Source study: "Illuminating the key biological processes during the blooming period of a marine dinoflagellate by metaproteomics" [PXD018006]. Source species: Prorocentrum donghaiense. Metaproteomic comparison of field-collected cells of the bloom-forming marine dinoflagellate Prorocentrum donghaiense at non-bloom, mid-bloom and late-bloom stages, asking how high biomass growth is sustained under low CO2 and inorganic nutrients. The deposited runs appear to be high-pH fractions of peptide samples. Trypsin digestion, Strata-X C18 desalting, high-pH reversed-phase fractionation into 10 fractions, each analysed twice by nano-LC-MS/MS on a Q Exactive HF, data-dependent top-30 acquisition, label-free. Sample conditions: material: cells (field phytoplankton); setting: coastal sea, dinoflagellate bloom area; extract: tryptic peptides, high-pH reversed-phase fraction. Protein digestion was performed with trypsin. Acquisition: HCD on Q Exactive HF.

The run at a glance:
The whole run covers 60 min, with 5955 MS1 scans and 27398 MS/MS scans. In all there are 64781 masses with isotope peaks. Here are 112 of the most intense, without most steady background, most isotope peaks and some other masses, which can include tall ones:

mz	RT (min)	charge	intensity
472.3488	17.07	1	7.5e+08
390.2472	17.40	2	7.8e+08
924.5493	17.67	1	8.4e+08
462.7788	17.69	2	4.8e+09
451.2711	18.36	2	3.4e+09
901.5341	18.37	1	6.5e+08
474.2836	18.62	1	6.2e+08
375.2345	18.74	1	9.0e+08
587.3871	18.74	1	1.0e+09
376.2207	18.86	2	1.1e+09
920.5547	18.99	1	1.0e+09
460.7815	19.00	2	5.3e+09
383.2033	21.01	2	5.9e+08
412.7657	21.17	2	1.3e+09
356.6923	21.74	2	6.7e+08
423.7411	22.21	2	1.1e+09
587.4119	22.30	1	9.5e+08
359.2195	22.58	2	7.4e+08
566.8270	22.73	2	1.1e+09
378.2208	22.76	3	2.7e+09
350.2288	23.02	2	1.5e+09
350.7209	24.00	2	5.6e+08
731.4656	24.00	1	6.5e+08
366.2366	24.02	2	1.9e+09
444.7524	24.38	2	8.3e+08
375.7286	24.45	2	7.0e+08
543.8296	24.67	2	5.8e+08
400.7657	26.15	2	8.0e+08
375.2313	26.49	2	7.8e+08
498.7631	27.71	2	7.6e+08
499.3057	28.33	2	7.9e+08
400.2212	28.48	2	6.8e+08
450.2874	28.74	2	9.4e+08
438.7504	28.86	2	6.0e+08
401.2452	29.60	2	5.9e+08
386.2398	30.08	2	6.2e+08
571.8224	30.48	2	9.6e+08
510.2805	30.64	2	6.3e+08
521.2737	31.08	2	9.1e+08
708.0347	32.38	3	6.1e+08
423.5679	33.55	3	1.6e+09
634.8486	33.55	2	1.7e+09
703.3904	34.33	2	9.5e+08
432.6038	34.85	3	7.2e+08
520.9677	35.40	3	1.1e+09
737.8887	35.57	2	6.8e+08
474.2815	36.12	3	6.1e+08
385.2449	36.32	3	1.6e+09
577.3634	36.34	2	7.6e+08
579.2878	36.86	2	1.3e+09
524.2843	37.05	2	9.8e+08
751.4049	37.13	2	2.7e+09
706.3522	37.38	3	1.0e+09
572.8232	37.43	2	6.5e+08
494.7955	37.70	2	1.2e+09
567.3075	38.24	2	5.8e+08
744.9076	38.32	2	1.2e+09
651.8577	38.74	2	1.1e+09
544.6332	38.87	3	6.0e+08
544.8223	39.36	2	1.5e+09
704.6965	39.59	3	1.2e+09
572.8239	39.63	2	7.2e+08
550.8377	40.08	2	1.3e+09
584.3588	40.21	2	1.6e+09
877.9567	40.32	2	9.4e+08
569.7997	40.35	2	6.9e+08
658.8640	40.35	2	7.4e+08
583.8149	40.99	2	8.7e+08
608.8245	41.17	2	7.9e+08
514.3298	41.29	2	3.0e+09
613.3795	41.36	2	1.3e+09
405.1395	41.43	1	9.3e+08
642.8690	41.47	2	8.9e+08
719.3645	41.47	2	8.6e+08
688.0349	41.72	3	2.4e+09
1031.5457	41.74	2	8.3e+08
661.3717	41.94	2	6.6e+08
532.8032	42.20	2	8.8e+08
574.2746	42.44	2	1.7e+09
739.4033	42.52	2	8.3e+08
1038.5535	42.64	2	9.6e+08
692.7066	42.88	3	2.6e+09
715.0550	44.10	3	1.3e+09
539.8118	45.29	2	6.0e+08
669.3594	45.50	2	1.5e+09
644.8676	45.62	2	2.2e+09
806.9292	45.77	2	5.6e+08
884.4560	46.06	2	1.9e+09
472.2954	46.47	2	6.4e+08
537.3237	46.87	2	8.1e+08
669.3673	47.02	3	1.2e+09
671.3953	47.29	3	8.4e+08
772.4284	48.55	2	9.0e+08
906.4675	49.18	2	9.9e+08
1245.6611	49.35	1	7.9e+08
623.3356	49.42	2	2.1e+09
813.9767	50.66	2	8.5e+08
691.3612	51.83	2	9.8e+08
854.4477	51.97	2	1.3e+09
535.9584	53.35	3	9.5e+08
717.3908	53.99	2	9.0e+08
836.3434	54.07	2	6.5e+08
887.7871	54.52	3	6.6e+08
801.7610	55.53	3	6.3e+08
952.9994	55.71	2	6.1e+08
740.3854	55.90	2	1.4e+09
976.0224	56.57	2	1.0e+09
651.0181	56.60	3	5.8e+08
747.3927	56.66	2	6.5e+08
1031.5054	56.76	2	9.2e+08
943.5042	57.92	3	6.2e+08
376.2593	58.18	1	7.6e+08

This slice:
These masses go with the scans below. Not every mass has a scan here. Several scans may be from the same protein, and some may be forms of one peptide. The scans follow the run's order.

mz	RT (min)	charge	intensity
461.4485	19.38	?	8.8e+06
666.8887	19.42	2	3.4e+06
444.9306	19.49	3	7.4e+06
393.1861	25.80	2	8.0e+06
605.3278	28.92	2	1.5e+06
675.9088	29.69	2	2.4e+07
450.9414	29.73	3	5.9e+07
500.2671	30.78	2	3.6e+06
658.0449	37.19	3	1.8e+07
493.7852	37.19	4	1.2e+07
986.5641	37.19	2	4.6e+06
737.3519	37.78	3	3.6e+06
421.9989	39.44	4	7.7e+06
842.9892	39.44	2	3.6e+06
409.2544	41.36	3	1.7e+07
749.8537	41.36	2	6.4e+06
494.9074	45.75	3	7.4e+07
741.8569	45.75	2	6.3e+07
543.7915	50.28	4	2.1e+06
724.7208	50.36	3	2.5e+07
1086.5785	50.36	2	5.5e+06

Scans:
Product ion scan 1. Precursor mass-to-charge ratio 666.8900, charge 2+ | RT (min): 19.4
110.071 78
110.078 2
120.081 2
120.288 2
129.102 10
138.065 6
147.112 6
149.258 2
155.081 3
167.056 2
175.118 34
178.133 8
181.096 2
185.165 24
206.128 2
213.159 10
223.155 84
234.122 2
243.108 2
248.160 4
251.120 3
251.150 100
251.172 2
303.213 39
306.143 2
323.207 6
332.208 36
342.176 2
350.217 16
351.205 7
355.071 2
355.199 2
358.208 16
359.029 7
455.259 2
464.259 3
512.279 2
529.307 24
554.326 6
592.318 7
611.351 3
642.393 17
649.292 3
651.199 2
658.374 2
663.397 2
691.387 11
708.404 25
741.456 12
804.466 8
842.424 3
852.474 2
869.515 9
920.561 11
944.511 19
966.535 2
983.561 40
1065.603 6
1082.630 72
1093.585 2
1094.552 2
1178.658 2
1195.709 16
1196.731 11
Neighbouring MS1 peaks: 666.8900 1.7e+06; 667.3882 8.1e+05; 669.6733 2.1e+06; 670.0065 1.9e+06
Identified fragments: [(175.118, "y1 +R"), (303.213, "y2 +K"), (529.307, "y4 +PE"), (642.393, "y5 +L"), (741.456, "y6 +V"), (869.515, "y7 +Q"), (983.561, "y8 +N"), (1082.630, "y9 +V"), (1195.709, "y10 +L"), (251.150, "b2 +HL"), (350.217, "b3 +V"), (464.259, "b4 +N"), (592.318, "b5 +Q"), (691.387, "b6 +V"), (804.466, "b7 +L"), (512.279, "y4-NH3"), (966.535, "y8-NH3"), (1065.603, "y9-NH3"), (332.208, "b3-H2O"), (223.155, "a2"), (658.374, "precursor-NH3++"), (185.165, "int. LV-CO"), (213.159, "int. LV"), (243.108, "int. NQ"), (342.176, "int. VNQ"), (355.199, "int. PEK"), (455.259, "int. LVNQ"), (110.071, "immonium H")]
Ranking:
- HLVNQVLPEKR (prob. 0.99)

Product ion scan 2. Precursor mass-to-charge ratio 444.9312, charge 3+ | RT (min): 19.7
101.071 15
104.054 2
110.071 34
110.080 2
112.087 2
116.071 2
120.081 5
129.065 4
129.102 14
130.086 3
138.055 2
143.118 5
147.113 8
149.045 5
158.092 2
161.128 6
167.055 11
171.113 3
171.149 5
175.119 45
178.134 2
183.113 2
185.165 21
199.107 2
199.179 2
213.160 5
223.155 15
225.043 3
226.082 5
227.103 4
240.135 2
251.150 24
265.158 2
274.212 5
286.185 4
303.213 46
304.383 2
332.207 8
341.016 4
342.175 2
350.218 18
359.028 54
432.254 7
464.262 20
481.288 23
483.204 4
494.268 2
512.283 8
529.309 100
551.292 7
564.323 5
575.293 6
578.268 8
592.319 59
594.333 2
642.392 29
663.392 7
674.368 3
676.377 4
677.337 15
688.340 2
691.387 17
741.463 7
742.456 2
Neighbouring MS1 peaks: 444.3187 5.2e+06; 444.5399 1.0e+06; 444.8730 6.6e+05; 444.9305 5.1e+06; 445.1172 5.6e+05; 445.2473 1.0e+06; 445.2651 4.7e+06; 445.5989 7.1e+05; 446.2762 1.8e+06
The same neutral mass as scan 1, in a different charge state and at about the same time. Shared peaks include scan 1's b4, b5, b6, y1, y2, y4, y5 and y6.
Identified fragments: [(175.119, "y1 +R"), (303.213, "y2 +K"), (432.254, "y3 +E"), (529.309, "y4 +P"), (265.158, "y4++"), (642.392, "y5 +L"), (741.463, "y6 +V"), (251.150, "b2 +HL"), (350.218, "b3 +V"), (464.262, "b4 +N"), (592.319, "b5 +Q"), (691.387, "b6 +V"), (158.092, "y1-NH3"), (286.185, "y2-NH3"), (512.283, "y4-NH3"), (332.207, "b3-H2O"), (575.293, "b5-NH3"), (223.155, "a2"), (564.323, "a5"), (663.392, "a6"), (185.165, "int. LV-CO"), (199.107, "int. PE-CO"), (213.160, "int. LV"), (227.103, "int. PE"), (342.175, "int. VNQ"), (101.071, "immonium Q"), (110.071, "immonium H"), (112.087, "immonium R-NH3")]
Ranking:
- HLVNQVLPEKR (prob. 0.99)

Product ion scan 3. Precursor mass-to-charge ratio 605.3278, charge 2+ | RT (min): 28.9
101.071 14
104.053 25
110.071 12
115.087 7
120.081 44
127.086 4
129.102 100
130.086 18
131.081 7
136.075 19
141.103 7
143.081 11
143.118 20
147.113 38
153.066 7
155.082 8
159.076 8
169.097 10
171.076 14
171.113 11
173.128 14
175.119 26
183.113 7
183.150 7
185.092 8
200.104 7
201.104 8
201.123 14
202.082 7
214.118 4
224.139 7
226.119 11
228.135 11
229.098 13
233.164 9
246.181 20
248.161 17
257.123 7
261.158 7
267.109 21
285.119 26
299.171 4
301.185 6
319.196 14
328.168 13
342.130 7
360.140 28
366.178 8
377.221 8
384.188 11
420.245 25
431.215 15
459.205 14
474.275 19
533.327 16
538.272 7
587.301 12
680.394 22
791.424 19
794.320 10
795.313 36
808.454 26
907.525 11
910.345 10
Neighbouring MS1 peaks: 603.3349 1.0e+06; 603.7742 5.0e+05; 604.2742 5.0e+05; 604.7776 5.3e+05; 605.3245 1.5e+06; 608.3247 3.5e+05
Identified fragments: [(147.113, "y1 +K"), (248.161, "y2 +T"), (319.196, "y3 +A"), (420.245, "y4 +T"), (533.327, "y5 +I"), (680.394, "y6 +F"), (808.454, "y7 +Q"), (907.525, "y8 +V"), (202.082, "b3 +GGS"), (129.102, "y1-H2O"), (130.086, "y1-NH3"), (301.185, "y3-H2O"), (791.424, "y7-NH3"), (285.119, "b4-H2O"), (384.188, "b5-H2O"), (101.071, "immonium Q"), (120.081, "immonium F")]
Ranking:
- GGSTVQFITATK (prob. 0.99)

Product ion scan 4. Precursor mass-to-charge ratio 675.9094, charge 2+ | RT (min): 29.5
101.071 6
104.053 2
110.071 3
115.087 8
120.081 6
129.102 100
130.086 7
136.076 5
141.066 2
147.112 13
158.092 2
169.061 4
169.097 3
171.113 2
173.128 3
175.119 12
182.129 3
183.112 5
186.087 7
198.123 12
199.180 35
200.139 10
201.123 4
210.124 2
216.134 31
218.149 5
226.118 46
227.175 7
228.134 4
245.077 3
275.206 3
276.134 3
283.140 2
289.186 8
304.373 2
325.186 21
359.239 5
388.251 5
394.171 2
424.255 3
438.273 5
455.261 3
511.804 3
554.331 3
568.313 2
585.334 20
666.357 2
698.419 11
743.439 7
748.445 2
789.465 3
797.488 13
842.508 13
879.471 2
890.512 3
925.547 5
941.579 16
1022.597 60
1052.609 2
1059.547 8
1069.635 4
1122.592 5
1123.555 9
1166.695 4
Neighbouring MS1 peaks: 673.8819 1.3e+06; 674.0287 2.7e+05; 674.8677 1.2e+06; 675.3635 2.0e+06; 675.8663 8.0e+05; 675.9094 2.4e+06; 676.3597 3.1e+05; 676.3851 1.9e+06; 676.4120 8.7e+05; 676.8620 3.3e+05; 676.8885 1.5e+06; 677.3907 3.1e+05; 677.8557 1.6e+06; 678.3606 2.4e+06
Identified fragments: [(175.119, "y1 +R"), (359.239, "y3 +AL"), (585.334, "y5 +PE"), (698.419, "y6 +I"), (797.488, "y7 +V"), (925.547, "y8 +Q"), (1022.597, "y9 +P"), (511.804, "y9++"), (201.123, "b2 +IS"), (554.331, "b5 +KPQ"), (158.092, "y1-NH3"), (568.313, "y5-NH3"), (183.112, "b2-H2O"), (173.128, "a2"), (325.186, "int. PQV"), (438.273, "int. PQVI"), (101.071, "immonium Q")]
Ranking:
- ISKPQVIPEALR (prob. 0.99)

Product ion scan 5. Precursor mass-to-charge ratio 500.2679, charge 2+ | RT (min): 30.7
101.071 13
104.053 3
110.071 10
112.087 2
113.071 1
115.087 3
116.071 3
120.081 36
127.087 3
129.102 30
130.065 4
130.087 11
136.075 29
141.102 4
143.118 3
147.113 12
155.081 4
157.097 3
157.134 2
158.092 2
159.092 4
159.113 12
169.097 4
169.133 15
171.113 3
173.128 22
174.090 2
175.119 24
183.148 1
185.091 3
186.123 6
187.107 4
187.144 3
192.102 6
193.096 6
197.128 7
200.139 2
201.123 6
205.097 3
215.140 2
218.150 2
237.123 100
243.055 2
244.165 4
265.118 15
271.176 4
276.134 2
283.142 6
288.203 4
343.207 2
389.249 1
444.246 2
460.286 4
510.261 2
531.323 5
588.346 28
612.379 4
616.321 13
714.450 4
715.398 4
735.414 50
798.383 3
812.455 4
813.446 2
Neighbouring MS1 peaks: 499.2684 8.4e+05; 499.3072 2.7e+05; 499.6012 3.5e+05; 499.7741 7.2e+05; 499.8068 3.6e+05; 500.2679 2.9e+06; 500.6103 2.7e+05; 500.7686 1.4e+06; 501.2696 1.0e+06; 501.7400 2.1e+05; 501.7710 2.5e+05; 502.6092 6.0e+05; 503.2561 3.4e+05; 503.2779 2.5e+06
Identified fragments: [(175.119, "y1 +R"), (288.203, "y2 +L"), (389.249, "y3 +T"), (460.286, "y4 +A"), (531.323, "y5 +A"), (588.346, "y6 +G"), (735.414, "y7 +F"), (265.118, "b2 +TY"), (158.092, "y1-NH3"), (271.176, "y2-NH3"), (237.123, "a2"), (187.144, "int. TL-CO"), (197.128, "int. TL-H2O"), (205.097, "int. FG"), (215.140, "int. TL"), (276.134, "int. FGA"), (112.087, "immonium R-NH3"), (120.081, "immonium F"), (136.075, "immonium Y")]
Ranking:
- TYFGAATLR (prob. 0.99)

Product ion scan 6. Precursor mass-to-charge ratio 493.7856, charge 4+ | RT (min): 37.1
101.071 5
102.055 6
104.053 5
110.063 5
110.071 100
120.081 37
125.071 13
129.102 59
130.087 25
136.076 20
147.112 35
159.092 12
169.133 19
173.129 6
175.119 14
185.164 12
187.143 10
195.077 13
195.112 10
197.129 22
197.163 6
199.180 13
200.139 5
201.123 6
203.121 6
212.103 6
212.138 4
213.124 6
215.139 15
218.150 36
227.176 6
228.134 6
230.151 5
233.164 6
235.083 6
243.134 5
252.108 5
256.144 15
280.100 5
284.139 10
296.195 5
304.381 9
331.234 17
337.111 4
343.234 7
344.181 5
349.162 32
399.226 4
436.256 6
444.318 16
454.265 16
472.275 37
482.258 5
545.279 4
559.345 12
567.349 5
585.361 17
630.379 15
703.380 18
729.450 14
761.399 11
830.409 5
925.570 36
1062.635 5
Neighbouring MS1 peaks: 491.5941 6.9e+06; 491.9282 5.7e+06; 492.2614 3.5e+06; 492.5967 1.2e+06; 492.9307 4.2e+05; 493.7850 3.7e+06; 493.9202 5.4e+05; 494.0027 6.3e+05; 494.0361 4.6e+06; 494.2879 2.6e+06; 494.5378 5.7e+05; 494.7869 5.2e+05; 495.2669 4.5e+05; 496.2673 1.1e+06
Identified fragments: [(147.112, "y1 +K"), (218.150, "y2 +A"), (331.234, "y3 +L"), (444.318, "y4 +L"), (559.345, "y5 +D"), (630.379, "y6 +A"), (729.450, "y7 +V"), (925.570, "y9 +PV"), (1062.635, "y10 +H"), (230.151, "b2 +KT"), (343.234, "b3 +L"), (472.275, "b4 +E"), (585.361, "b5 +I"), (129.102, "y1-H2O"), (130.087, "y1-NH3"), (200.139, "y2-H2O"), (201.123, "y2-NH3"), (212.138, "b2-H2O"), (213.124, "b2-NH3"), (454.265, "b4-H2O"), (567.349, "b5-H2O"), (169.133, "int. PV-CO"), (187.143, "int. TL-CO"), (197.129, "int. PV"), (199.180, "int. LL-CO"), (212.103, "int. NP"), (215.139, "int. TL"), (227.176, "int. LL"), (228.134, "int. IN"), (243.134, "int. LE"), (252.108, "int. NH"), (296.195, "int. PVV"), (344.181, "int. TLE"), (349.162, "int. PNH"), (399.226, "int. VADL"), (482.258, "int. PVVAD"), (545.279, "int. PNHPV"), (102.055, "immonium E"), (110.071, "immonium H")]
Ranking:
- KTLEINPNHPVVADLLAK (prob. 0.99)

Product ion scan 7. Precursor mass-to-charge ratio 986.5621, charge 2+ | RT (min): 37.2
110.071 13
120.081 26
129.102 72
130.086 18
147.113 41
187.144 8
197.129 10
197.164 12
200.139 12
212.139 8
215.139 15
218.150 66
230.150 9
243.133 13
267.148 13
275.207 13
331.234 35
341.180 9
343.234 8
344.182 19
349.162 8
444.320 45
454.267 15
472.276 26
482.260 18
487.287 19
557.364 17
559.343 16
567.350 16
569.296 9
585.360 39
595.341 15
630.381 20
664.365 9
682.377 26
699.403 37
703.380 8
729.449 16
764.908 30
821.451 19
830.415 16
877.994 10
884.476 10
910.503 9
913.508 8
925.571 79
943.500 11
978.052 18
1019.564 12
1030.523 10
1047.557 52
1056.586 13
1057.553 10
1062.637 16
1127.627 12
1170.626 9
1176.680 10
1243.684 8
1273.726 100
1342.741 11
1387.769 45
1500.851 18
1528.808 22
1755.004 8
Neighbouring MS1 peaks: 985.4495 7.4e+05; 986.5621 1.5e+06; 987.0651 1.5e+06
Same neutral mass as scan 6, in a different charge state and at about the same time. Shared peaks include scan 6's y2, y3, y4, y5, y6, y7, y9 and y10.
Identified fragments: [(147.113, "y1 +K"), (218.150, "y2 +A"), (331.234, "y3 +L"), (444.320, "y4 +L"), (559.343, "y5 +D"), (630.381, "y6 +A"), (729.449, "y7 +V"), (925.571, "y9 +PV"), (1062.637, "y10 +H"), (1176.680, "y11 +N"), (1273.726, "y12 +P"), (1387.769, "y13 +N"), (1500.851, "y14 +I"), (230.150, "b2 +KT"), (343.234, "b3 +L"), (472.276, "b4 +E"), (585.360, "b5 +I"), (699.403, "b6 +N"), (910.503, "b8 +PN"), (1047.557, "b9 +H"), (1243.684, "b11 +PV"), (1342.741, "b12 +V"), (1528.808, "b14 +AD"), (764.908, "b14++"), (821.451, "b15++ +L"), (877.994, "b16++ +L"), (913.508, "b17++ +A"), (129.102, "y1-H2O"), (130.086, "y1-NH3"), (200.139, "y2-H2O"), (212.139, "b2-H2O"), (454.267, "b4-H2O"), (567.350, "b5-H2O"), (682.377, "b6-NH3"), (1030.523, "b9-NH3"), (557.364, "a5"), (1019.564, "a9"), (978.052, "precursor-NH3++"), (187.144, "int. TL-CO"), (197.129, "int. PV"), (215.139, "int. TL"), (243.133, "int. LE"), (344.182, "int. TLE"), (349.162, "int. PNH"), (482.260, "int. PVVAD"), (595.341, "int. PVVADL"), (110.071, "immonium H")]
Ranking:
- KTLEINPNHPVVADLLAK (prob. 0.99)

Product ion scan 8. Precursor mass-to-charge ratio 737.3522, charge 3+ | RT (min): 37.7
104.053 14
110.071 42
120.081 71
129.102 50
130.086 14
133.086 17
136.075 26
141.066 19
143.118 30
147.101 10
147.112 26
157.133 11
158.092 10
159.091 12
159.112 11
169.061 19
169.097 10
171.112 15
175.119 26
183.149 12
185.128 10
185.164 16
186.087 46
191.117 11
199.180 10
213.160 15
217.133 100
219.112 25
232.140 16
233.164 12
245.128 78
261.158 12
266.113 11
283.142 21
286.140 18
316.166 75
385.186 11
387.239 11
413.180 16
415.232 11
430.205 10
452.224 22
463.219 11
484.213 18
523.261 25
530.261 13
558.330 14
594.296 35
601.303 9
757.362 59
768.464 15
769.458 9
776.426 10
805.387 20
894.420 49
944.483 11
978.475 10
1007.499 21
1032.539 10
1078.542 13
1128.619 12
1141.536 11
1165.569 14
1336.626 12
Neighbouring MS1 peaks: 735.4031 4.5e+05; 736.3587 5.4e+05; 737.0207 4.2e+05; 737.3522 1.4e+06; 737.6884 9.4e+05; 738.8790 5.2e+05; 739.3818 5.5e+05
Identified fragments: [(175.119, "y1 +R"), (232.140, "y2 +G"), (452.224, "y4 +GY"), (523.261, "y5 +A"), (594.296, "y6 +A"), (757.362, "y7 +Y"), (894.420, "y8 +H"), (1007.499, "y9 +L"), (1078.542, "y10 +A"), (1165.569, "y11 +S"), (1336.626, "y13 +GN"), (186.087, "b2 +AN"), (283.142, "b3 +P"), (430.205, "b4 +F"), (169.061, "b2-NH3"), (266.113, "b3-NH3"), (413.180, "b4-NH3"), (484.213, "b5-NH3"), (158.092, "a2"), (143.118, "int. AV-CO"), (157.133, "int. AL-CO"), (171.112, "int. AV"), (185.128, "int. AL"), (191.117, "int. FA-CO"), (217.133, "int. PF-CO"), (219.112, "int. FA"), (245.128, "int. PF"), (286.140, "int. AVD"), (316.166, "int. PFA"), (415.232, "int. PFAV"), (530.261, "int. PFAVD"), (110.071, "immonium H"), (120.081, "immonium F"), (136.075, "immonium Y")]
Ranking:
- ANPFAVDASGNSALHYAAGYGR with an M+1 precursor (prob. 0.98)

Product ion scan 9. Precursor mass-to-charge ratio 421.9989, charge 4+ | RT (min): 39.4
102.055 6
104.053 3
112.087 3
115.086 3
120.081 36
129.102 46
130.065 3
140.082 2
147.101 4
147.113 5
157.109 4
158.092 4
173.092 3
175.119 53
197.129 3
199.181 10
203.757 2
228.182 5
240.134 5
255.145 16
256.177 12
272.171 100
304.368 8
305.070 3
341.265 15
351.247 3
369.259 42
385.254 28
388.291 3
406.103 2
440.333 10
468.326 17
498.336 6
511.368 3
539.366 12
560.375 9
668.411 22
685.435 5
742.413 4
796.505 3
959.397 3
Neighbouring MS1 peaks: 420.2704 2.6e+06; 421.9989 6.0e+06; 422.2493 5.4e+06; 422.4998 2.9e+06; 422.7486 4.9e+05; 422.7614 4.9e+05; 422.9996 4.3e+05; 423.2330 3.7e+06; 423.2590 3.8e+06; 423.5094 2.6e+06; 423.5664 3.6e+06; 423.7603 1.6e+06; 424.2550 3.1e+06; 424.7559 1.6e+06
Identified fragments: [(175.119, "y1 +R"), (272.171, "y2 +P"), (385.254, "y3 +L"), (498.336, "y4 +L"), (742.413, "y6 +DE"), (256.177, "b2 +RV"), (369.259, "b3 +L"), (468.326, "b4 +V"), (539.366, "b5 +A"), (668.411, "b6 +E"), (796.505, "b7 +K"), (157.109, "y1-H2O"), (158.092, "y1-NH3"), (255.145, "y2-NH3"), (120.081, "b2-NH3++"), (351.247, "b3-H2O"), (228.182, "a2"), (341.265, "a3"), (440.333, "a4"), (511.368, "a5"), (102.055, "immonium E"), (112.087, "immonium R-NH3")]
Ranking:
- RVLVAEKFDELLPR (prob. 0.99)

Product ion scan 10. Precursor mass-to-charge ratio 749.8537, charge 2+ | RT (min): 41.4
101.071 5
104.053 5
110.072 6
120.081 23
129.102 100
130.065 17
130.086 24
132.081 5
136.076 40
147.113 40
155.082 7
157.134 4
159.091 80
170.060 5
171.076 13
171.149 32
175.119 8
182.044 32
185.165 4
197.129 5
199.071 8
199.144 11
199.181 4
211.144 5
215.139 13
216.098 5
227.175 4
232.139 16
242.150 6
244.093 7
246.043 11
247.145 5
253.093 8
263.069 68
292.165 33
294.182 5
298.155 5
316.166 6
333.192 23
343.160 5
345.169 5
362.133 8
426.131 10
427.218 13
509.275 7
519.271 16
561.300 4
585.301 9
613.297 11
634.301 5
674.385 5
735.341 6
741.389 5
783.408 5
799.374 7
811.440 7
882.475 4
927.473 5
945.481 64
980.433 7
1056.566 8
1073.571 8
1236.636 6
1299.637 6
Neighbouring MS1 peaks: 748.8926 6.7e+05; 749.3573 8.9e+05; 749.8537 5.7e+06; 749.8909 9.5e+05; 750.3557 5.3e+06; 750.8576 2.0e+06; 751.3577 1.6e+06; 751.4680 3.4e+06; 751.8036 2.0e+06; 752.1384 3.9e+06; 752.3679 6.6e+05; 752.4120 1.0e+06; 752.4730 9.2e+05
Identified fragments: [(147.113, "y1 +K"), (333.192, "y2 +W"), (519.271, "y3 +W"), (634.301, "y4 +D"), (735.341, "y5 +T"), (945.481, "y7 +PL"), (1073.571, "y8 +K"), (1236.636, "y9 +Y"), (263.069, "b2 +DM(ox)"), (426.131, "b3 +Y"), (980.433, "b8"), (129.102, "y1-H2O"), (130.086, "y1-NH3"), (316.166, "y2-NH3"), (927.473, "y7-H2O"), (199.071, "b2-CH4SO"), (362.133, "b3-CH4SO"), (197.129, "int. LT-H2O"), (211.144, "int. PL"), (215.139, "int. LT"), (292.165, "int. YK"), (427.218, "int. PLTD"), (613.297, "int. PLTDW"), (799.374, "int. PLTDWW"), (104.053, "immonium M"), (136.076, "immonium Y"), (159.091, "immonium W")]
Ranking:
- DM(ox)YKPLTDWWK (prob. 0.99)

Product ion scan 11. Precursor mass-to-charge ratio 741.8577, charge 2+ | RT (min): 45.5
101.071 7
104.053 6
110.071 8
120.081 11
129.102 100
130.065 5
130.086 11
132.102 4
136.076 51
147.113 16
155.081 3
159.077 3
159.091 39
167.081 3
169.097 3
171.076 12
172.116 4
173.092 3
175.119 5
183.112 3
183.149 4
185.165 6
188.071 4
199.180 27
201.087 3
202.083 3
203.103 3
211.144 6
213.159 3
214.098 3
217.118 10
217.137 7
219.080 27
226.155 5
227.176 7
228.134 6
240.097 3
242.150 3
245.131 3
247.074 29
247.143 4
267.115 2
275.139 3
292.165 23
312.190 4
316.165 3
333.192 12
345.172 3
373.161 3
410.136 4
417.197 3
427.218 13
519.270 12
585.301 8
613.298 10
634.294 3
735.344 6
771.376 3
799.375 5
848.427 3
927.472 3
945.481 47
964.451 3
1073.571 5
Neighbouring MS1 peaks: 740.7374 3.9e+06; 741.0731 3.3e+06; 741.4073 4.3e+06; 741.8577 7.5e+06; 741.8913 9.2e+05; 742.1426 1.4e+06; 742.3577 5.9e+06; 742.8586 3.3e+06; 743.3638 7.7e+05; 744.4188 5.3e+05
Against scan 10, the neutral mass is about 15.99 Da lighter. The peaks in common include that scan's y1, y2, y3, y4, y5, y7 and y8. Shifted by that mass: that scan's b2 to 247.074, b3 to 410.136, b8 to 964.451.
Identified fragments: [(147.113, "y1 +K"), (333.192, "y2 +W"), (519.270, "y3 +W"), (634.294, "y4 +D"), (735.344, "y5 +T"), (848.427, "y6 +L"), (945.481, "y7 +P"), (1073.571, "y8 +K"), (247.074, "b2 +DM"), (410.136, "b3 +Y"), (964.451, "b8"), (129.102, "y1-H2O"), (130.086, "y1-NH3"), (316.165, "y2-NH3"), (927.472, "y7-H2O"), (219.080, "a2"), (183.149, "int. PL-CO"), (211.144, "int. PL"), (226.155, "int. KP"), (292.165, "int. YK"), (312.190, "int. PLT"), (427.218, "int. PLTD"), (613.298, "int. PLTDW"), (799.375, "int. PLTDWW"), (104.053, "immonium M"), (136.076, "immonium Y"), (159.091, "immonium W")]
Ranking:
- DMYKPLTDWWK (prob. 0.99)

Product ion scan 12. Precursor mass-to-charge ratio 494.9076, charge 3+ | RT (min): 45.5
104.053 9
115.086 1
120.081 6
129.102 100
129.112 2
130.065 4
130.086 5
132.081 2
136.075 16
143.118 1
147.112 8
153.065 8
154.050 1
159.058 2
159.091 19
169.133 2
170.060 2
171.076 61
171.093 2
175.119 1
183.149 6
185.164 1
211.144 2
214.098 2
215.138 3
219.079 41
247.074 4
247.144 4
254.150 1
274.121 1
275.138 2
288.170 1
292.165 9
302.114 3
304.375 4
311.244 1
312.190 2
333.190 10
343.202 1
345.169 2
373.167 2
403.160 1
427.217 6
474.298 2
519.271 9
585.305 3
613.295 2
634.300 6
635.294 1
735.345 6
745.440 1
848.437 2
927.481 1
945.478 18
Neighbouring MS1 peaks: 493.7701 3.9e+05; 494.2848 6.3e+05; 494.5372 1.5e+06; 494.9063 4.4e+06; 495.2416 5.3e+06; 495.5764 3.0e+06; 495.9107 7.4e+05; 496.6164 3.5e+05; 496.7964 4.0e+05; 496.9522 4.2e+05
The same neutral mass as scan 11, in a different charge state and at about the same time. The peaks in common include that scan's b2, y1, y2, y3, y4, y5, y6 and y7.
Identified fragments: [(147.112, "y1 +K"), (333.190, "y2 +W"), (519.271, "y3 +W"), (634.300, "y4 +D"), (735.345, "y5 +T"), (848.437, "y6 +L"), (945.478, "y7 +P"), (247.074, "b2 +DM"), (635.294, "b5 +YKP"), (129.102, "y1-H2O"), (130.086, "y1-NH3"), (927.481, "y7-H2O"), (219.079, "a2"), (312.190, "int. PLT"), (403.160, "int. TDW"), (427.217, "int. PLTD"), (613.295, "int. PLTDW"), (104.053, "immonium M"), (136.075, "immonium Y"), (159.091, "immonium W")]
Ranking:
- DMYKPLTDWWK (prob. 0.99)

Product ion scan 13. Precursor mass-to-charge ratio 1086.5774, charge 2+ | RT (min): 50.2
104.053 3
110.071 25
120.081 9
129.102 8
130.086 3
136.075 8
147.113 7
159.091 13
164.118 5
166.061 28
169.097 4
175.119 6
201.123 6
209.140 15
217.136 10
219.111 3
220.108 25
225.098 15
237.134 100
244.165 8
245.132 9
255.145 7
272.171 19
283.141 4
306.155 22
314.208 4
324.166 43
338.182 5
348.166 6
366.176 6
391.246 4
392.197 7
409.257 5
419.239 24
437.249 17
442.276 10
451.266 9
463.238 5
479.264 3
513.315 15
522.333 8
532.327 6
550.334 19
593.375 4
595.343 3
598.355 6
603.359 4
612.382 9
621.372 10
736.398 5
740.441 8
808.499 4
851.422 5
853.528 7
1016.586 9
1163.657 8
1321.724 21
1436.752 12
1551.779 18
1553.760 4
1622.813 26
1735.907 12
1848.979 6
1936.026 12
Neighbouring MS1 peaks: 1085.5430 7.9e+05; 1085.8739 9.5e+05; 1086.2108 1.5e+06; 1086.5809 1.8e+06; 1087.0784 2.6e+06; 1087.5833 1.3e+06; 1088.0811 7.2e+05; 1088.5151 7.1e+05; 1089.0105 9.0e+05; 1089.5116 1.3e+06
Identified fragments: [(175.119, "y1 +R"), (272.171, "y2 +P"), (442.276, "y4 +GL"), (513.315, "y5 +A"), (612.382, "y6 +V"), (740.441, "y7 +Q"), (853.528, "y8 +L"), (1016.586, "y9 +Y"), (1163.657, "y10 +F"), (1321.724, "y12 +GT"), (1436.752, "y13 +D"), (1551.779, "y14 +D"), (1622.813, "y15 +A"), (1735.907, "y16 +L"), (1848.979, "y17 +L"), (1936.026, "y18 +S"), (237.134, "b2 +VH"), (324.166, "b3 +S"), (437.249, "b4 +L"), (550.334, "b5 +L"), (621.372, "b6 +A"), (736.398, "b7 +D"), (851.422, "b8 +D"), (255.145, "y2-NH3"), (306.155, "b3-H2O"), (419.239, "b4-H2O"), (532.327, "b5-H2O"), (603.359, "b6-H2O"), (209.140, "a2"), (409.257, "a4"), (593.375, "a6"), (201.123, "int. SL"), (225.098, "int. HS"), (314.208, "int. SLL"), (338.182, "int. HSL"), (451.266, "int. HSLL"), (110.071, "immonium H"), (120.081, "immonium F"), (136.075, "immonium Y")]
Ranking:
- VHSLLADDGTFYLQVAGLPR (prob. 0.99)

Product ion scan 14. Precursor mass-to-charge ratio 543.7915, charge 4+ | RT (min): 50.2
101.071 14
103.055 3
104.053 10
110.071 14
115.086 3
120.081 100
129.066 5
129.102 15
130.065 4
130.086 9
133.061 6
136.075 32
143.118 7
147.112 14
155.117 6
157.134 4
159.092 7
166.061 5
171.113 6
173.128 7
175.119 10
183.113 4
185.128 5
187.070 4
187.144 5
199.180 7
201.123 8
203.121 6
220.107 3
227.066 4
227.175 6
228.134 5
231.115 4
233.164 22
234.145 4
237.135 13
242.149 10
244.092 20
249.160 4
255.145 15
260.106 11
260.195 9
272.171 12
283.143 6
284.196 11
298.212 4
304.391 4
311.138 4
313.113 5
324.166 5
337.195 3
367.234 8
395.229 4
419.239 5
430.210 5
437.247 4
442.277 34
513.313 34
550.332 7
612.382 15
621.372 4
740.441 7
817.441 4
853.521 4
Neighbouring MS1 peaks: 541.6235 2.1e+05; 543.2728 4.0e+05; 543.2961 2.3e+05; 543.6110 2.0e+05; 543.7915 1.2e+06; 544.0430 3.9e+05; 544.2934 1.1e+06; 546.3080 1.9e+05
Same neutral mass as scan 13, at another charge and at about the same time. Recurring here: that scan's b6, y1, y2, y4, y5, y6, y7 and y8.
Identified fragments: [(175.119, "y1 +R"), (272.171, "y2 +P"), (442.277, "y4 +GL"), (513.313, "y5 +A"), (612.382, "y6 +V"), (740.441, "y7 +Q"), (853.521, "y8 +L"), (237.135, "b2 +VH"), (324.166, "b3 +S"), (437.247, "b4 +L"), (550.332, "b5 +L"), (621.372, "b6 +A"), (255.145, "y2-NH3"), (419.239, "b4-H2O"), (129.066, "int. AG"), (143.118, "int. VA-CO"), (157.134, "int. LA-CO"), (171.113, "int. VA"), (173.128, "int. SL-CO"), (183.113, "int. SL-H2O"), (185.128, "int. LA"), (187.070, "int. AD"), (199.180, "int. LL-CO"), (201.123, "int. SL"), (227.175, "int. LL"), (228.134, "int. QV"), (242.149, "int. LQ"), (283.143, "int. FY-CO"), (298.212, "int. LLA"), (311.138, "int. FY"), (101.071, "immonium Q"), (110.071, "immonium H"), (120.081, "immonium F"), (136.075, "immonium Y")]
Ranking:
- VHSLLADDGTFYLQVAGLPR (prob. 0.99)

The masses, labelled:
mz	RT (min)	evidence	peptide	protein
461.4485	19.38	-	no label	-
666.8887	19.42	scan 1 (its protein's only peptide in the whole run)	HLVNQVLPEKR	EF-hand domain-containing protein (A0ABN9ULA0) (rests on one peptide)
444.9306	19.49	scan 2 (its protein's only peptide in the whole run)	HLVNQVLPEKR	EF-hand domain-containing protein (A0ABN9ULA0) (rests on one peptide)
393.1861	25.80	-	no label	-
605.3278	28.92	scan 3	GGSTVQFITATK	sphingolipid C(9)-methyltransferase (A0ABN9QDN5)
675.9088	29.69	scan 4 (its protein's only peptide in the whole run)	ISKPQVIPEALR	B30.2/SPRY domain-containing protein (A0ABN9SZ08) (rests on one peptide)
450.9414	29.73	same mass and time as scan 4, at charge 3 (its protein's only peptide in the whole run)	ISKPQVIPEALR	B30.2/SPRY domain-containing protein (A0ABN9SZ08) (rests on one peptide)
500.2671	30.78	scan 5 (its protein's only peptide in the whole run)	TYFGAATLR	BTB domain-containing protein (A0ABN9RA11) (rests on one peptide)
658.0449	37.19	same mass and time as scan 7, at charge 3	KTLEINPNHPVVADLLAK	Histidine kinase/HSP90-like ATPase domain-containing protein (A0ABN9WQ13)
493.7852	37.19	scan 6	KTLEINPNHPVVADLLAK	Histidine kinase/HSP90-like ATPase domain-containing protein (A0ABN9WQ13)
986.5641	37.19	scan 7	KTLEINPNHPVVADLLAK	Histidine kinase/HSP90-like ATPase domain-containing protein (A0ABN9WQ13)
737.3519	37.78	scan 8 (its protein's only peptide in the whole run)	ANPFAVDASGNSALHYAAGYGR with an M+1 precursor	Ankyrin repeat domain-containing protein (A0ABN9XTP6) (rests on one peptide)
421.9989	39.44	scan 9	RVLVAEKFDELLPR	Histidine kinase/HSP90-like ATPase domain-containing protein (A0ABN9WQ13)
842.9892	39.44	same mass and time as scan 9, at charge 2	RVLVAEKFDELLPR	Histidine kinase/HSP90-like ATPase domain-containing protein (A0ABN9WQ13)
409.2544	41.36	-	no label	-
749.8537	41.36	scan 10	DM(ox)YKPLTDWWK	Histidine kinase/HSP90-like ATPase domain-containing protein (A0ABN9WQ13)
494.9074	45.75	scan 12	DMYKPLTDWWK	Histidine kinase/HSP90-like ATPase domain-containing protein (A0ABN9WQ13)
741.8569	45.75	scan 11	DMYKPLTDWWK	Histidine kinase/HSP90-like ATPase domain-containing protein (A0ABN9WQ13)
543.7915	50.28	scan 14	VHSLLADDGTFYLQVAGLPR	sphingolipid C(9)-methyltransferase (A0ABN9QDN5)
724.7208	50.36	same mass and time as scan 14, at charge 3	VHSLLADDGTFYLQVAGLPR	sphingolipid C(9)-methyltransferase (A0ABN9QDN5)
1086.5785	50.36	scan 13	VHSLLADDGTFYLQVAGLPR	sphingolipid C(9)-methyltransferase (A0ABN9QDN5)

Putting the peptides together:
- Scans 3, 13 and 14: 2 peptides of sphingolipid C(9)-methyltransferase (PCOR1329_LOCUS10257, A0ABN9QDN5, Prorocentrum cordatum). These scans cover residues 279-298 and 398-409 of its 449 residues.
- Scans 6, 7, 9, 10, 11 and 12: 3 peptides of Histidine kinase/HSP90-like ATPase domain-containing protein (PCOR1329_LOCUS69504, A0ABN9WQ13, Prorocentrum cordatum). These scans cover residues 386-399, 618-628 and 696-713 of its 800 residues.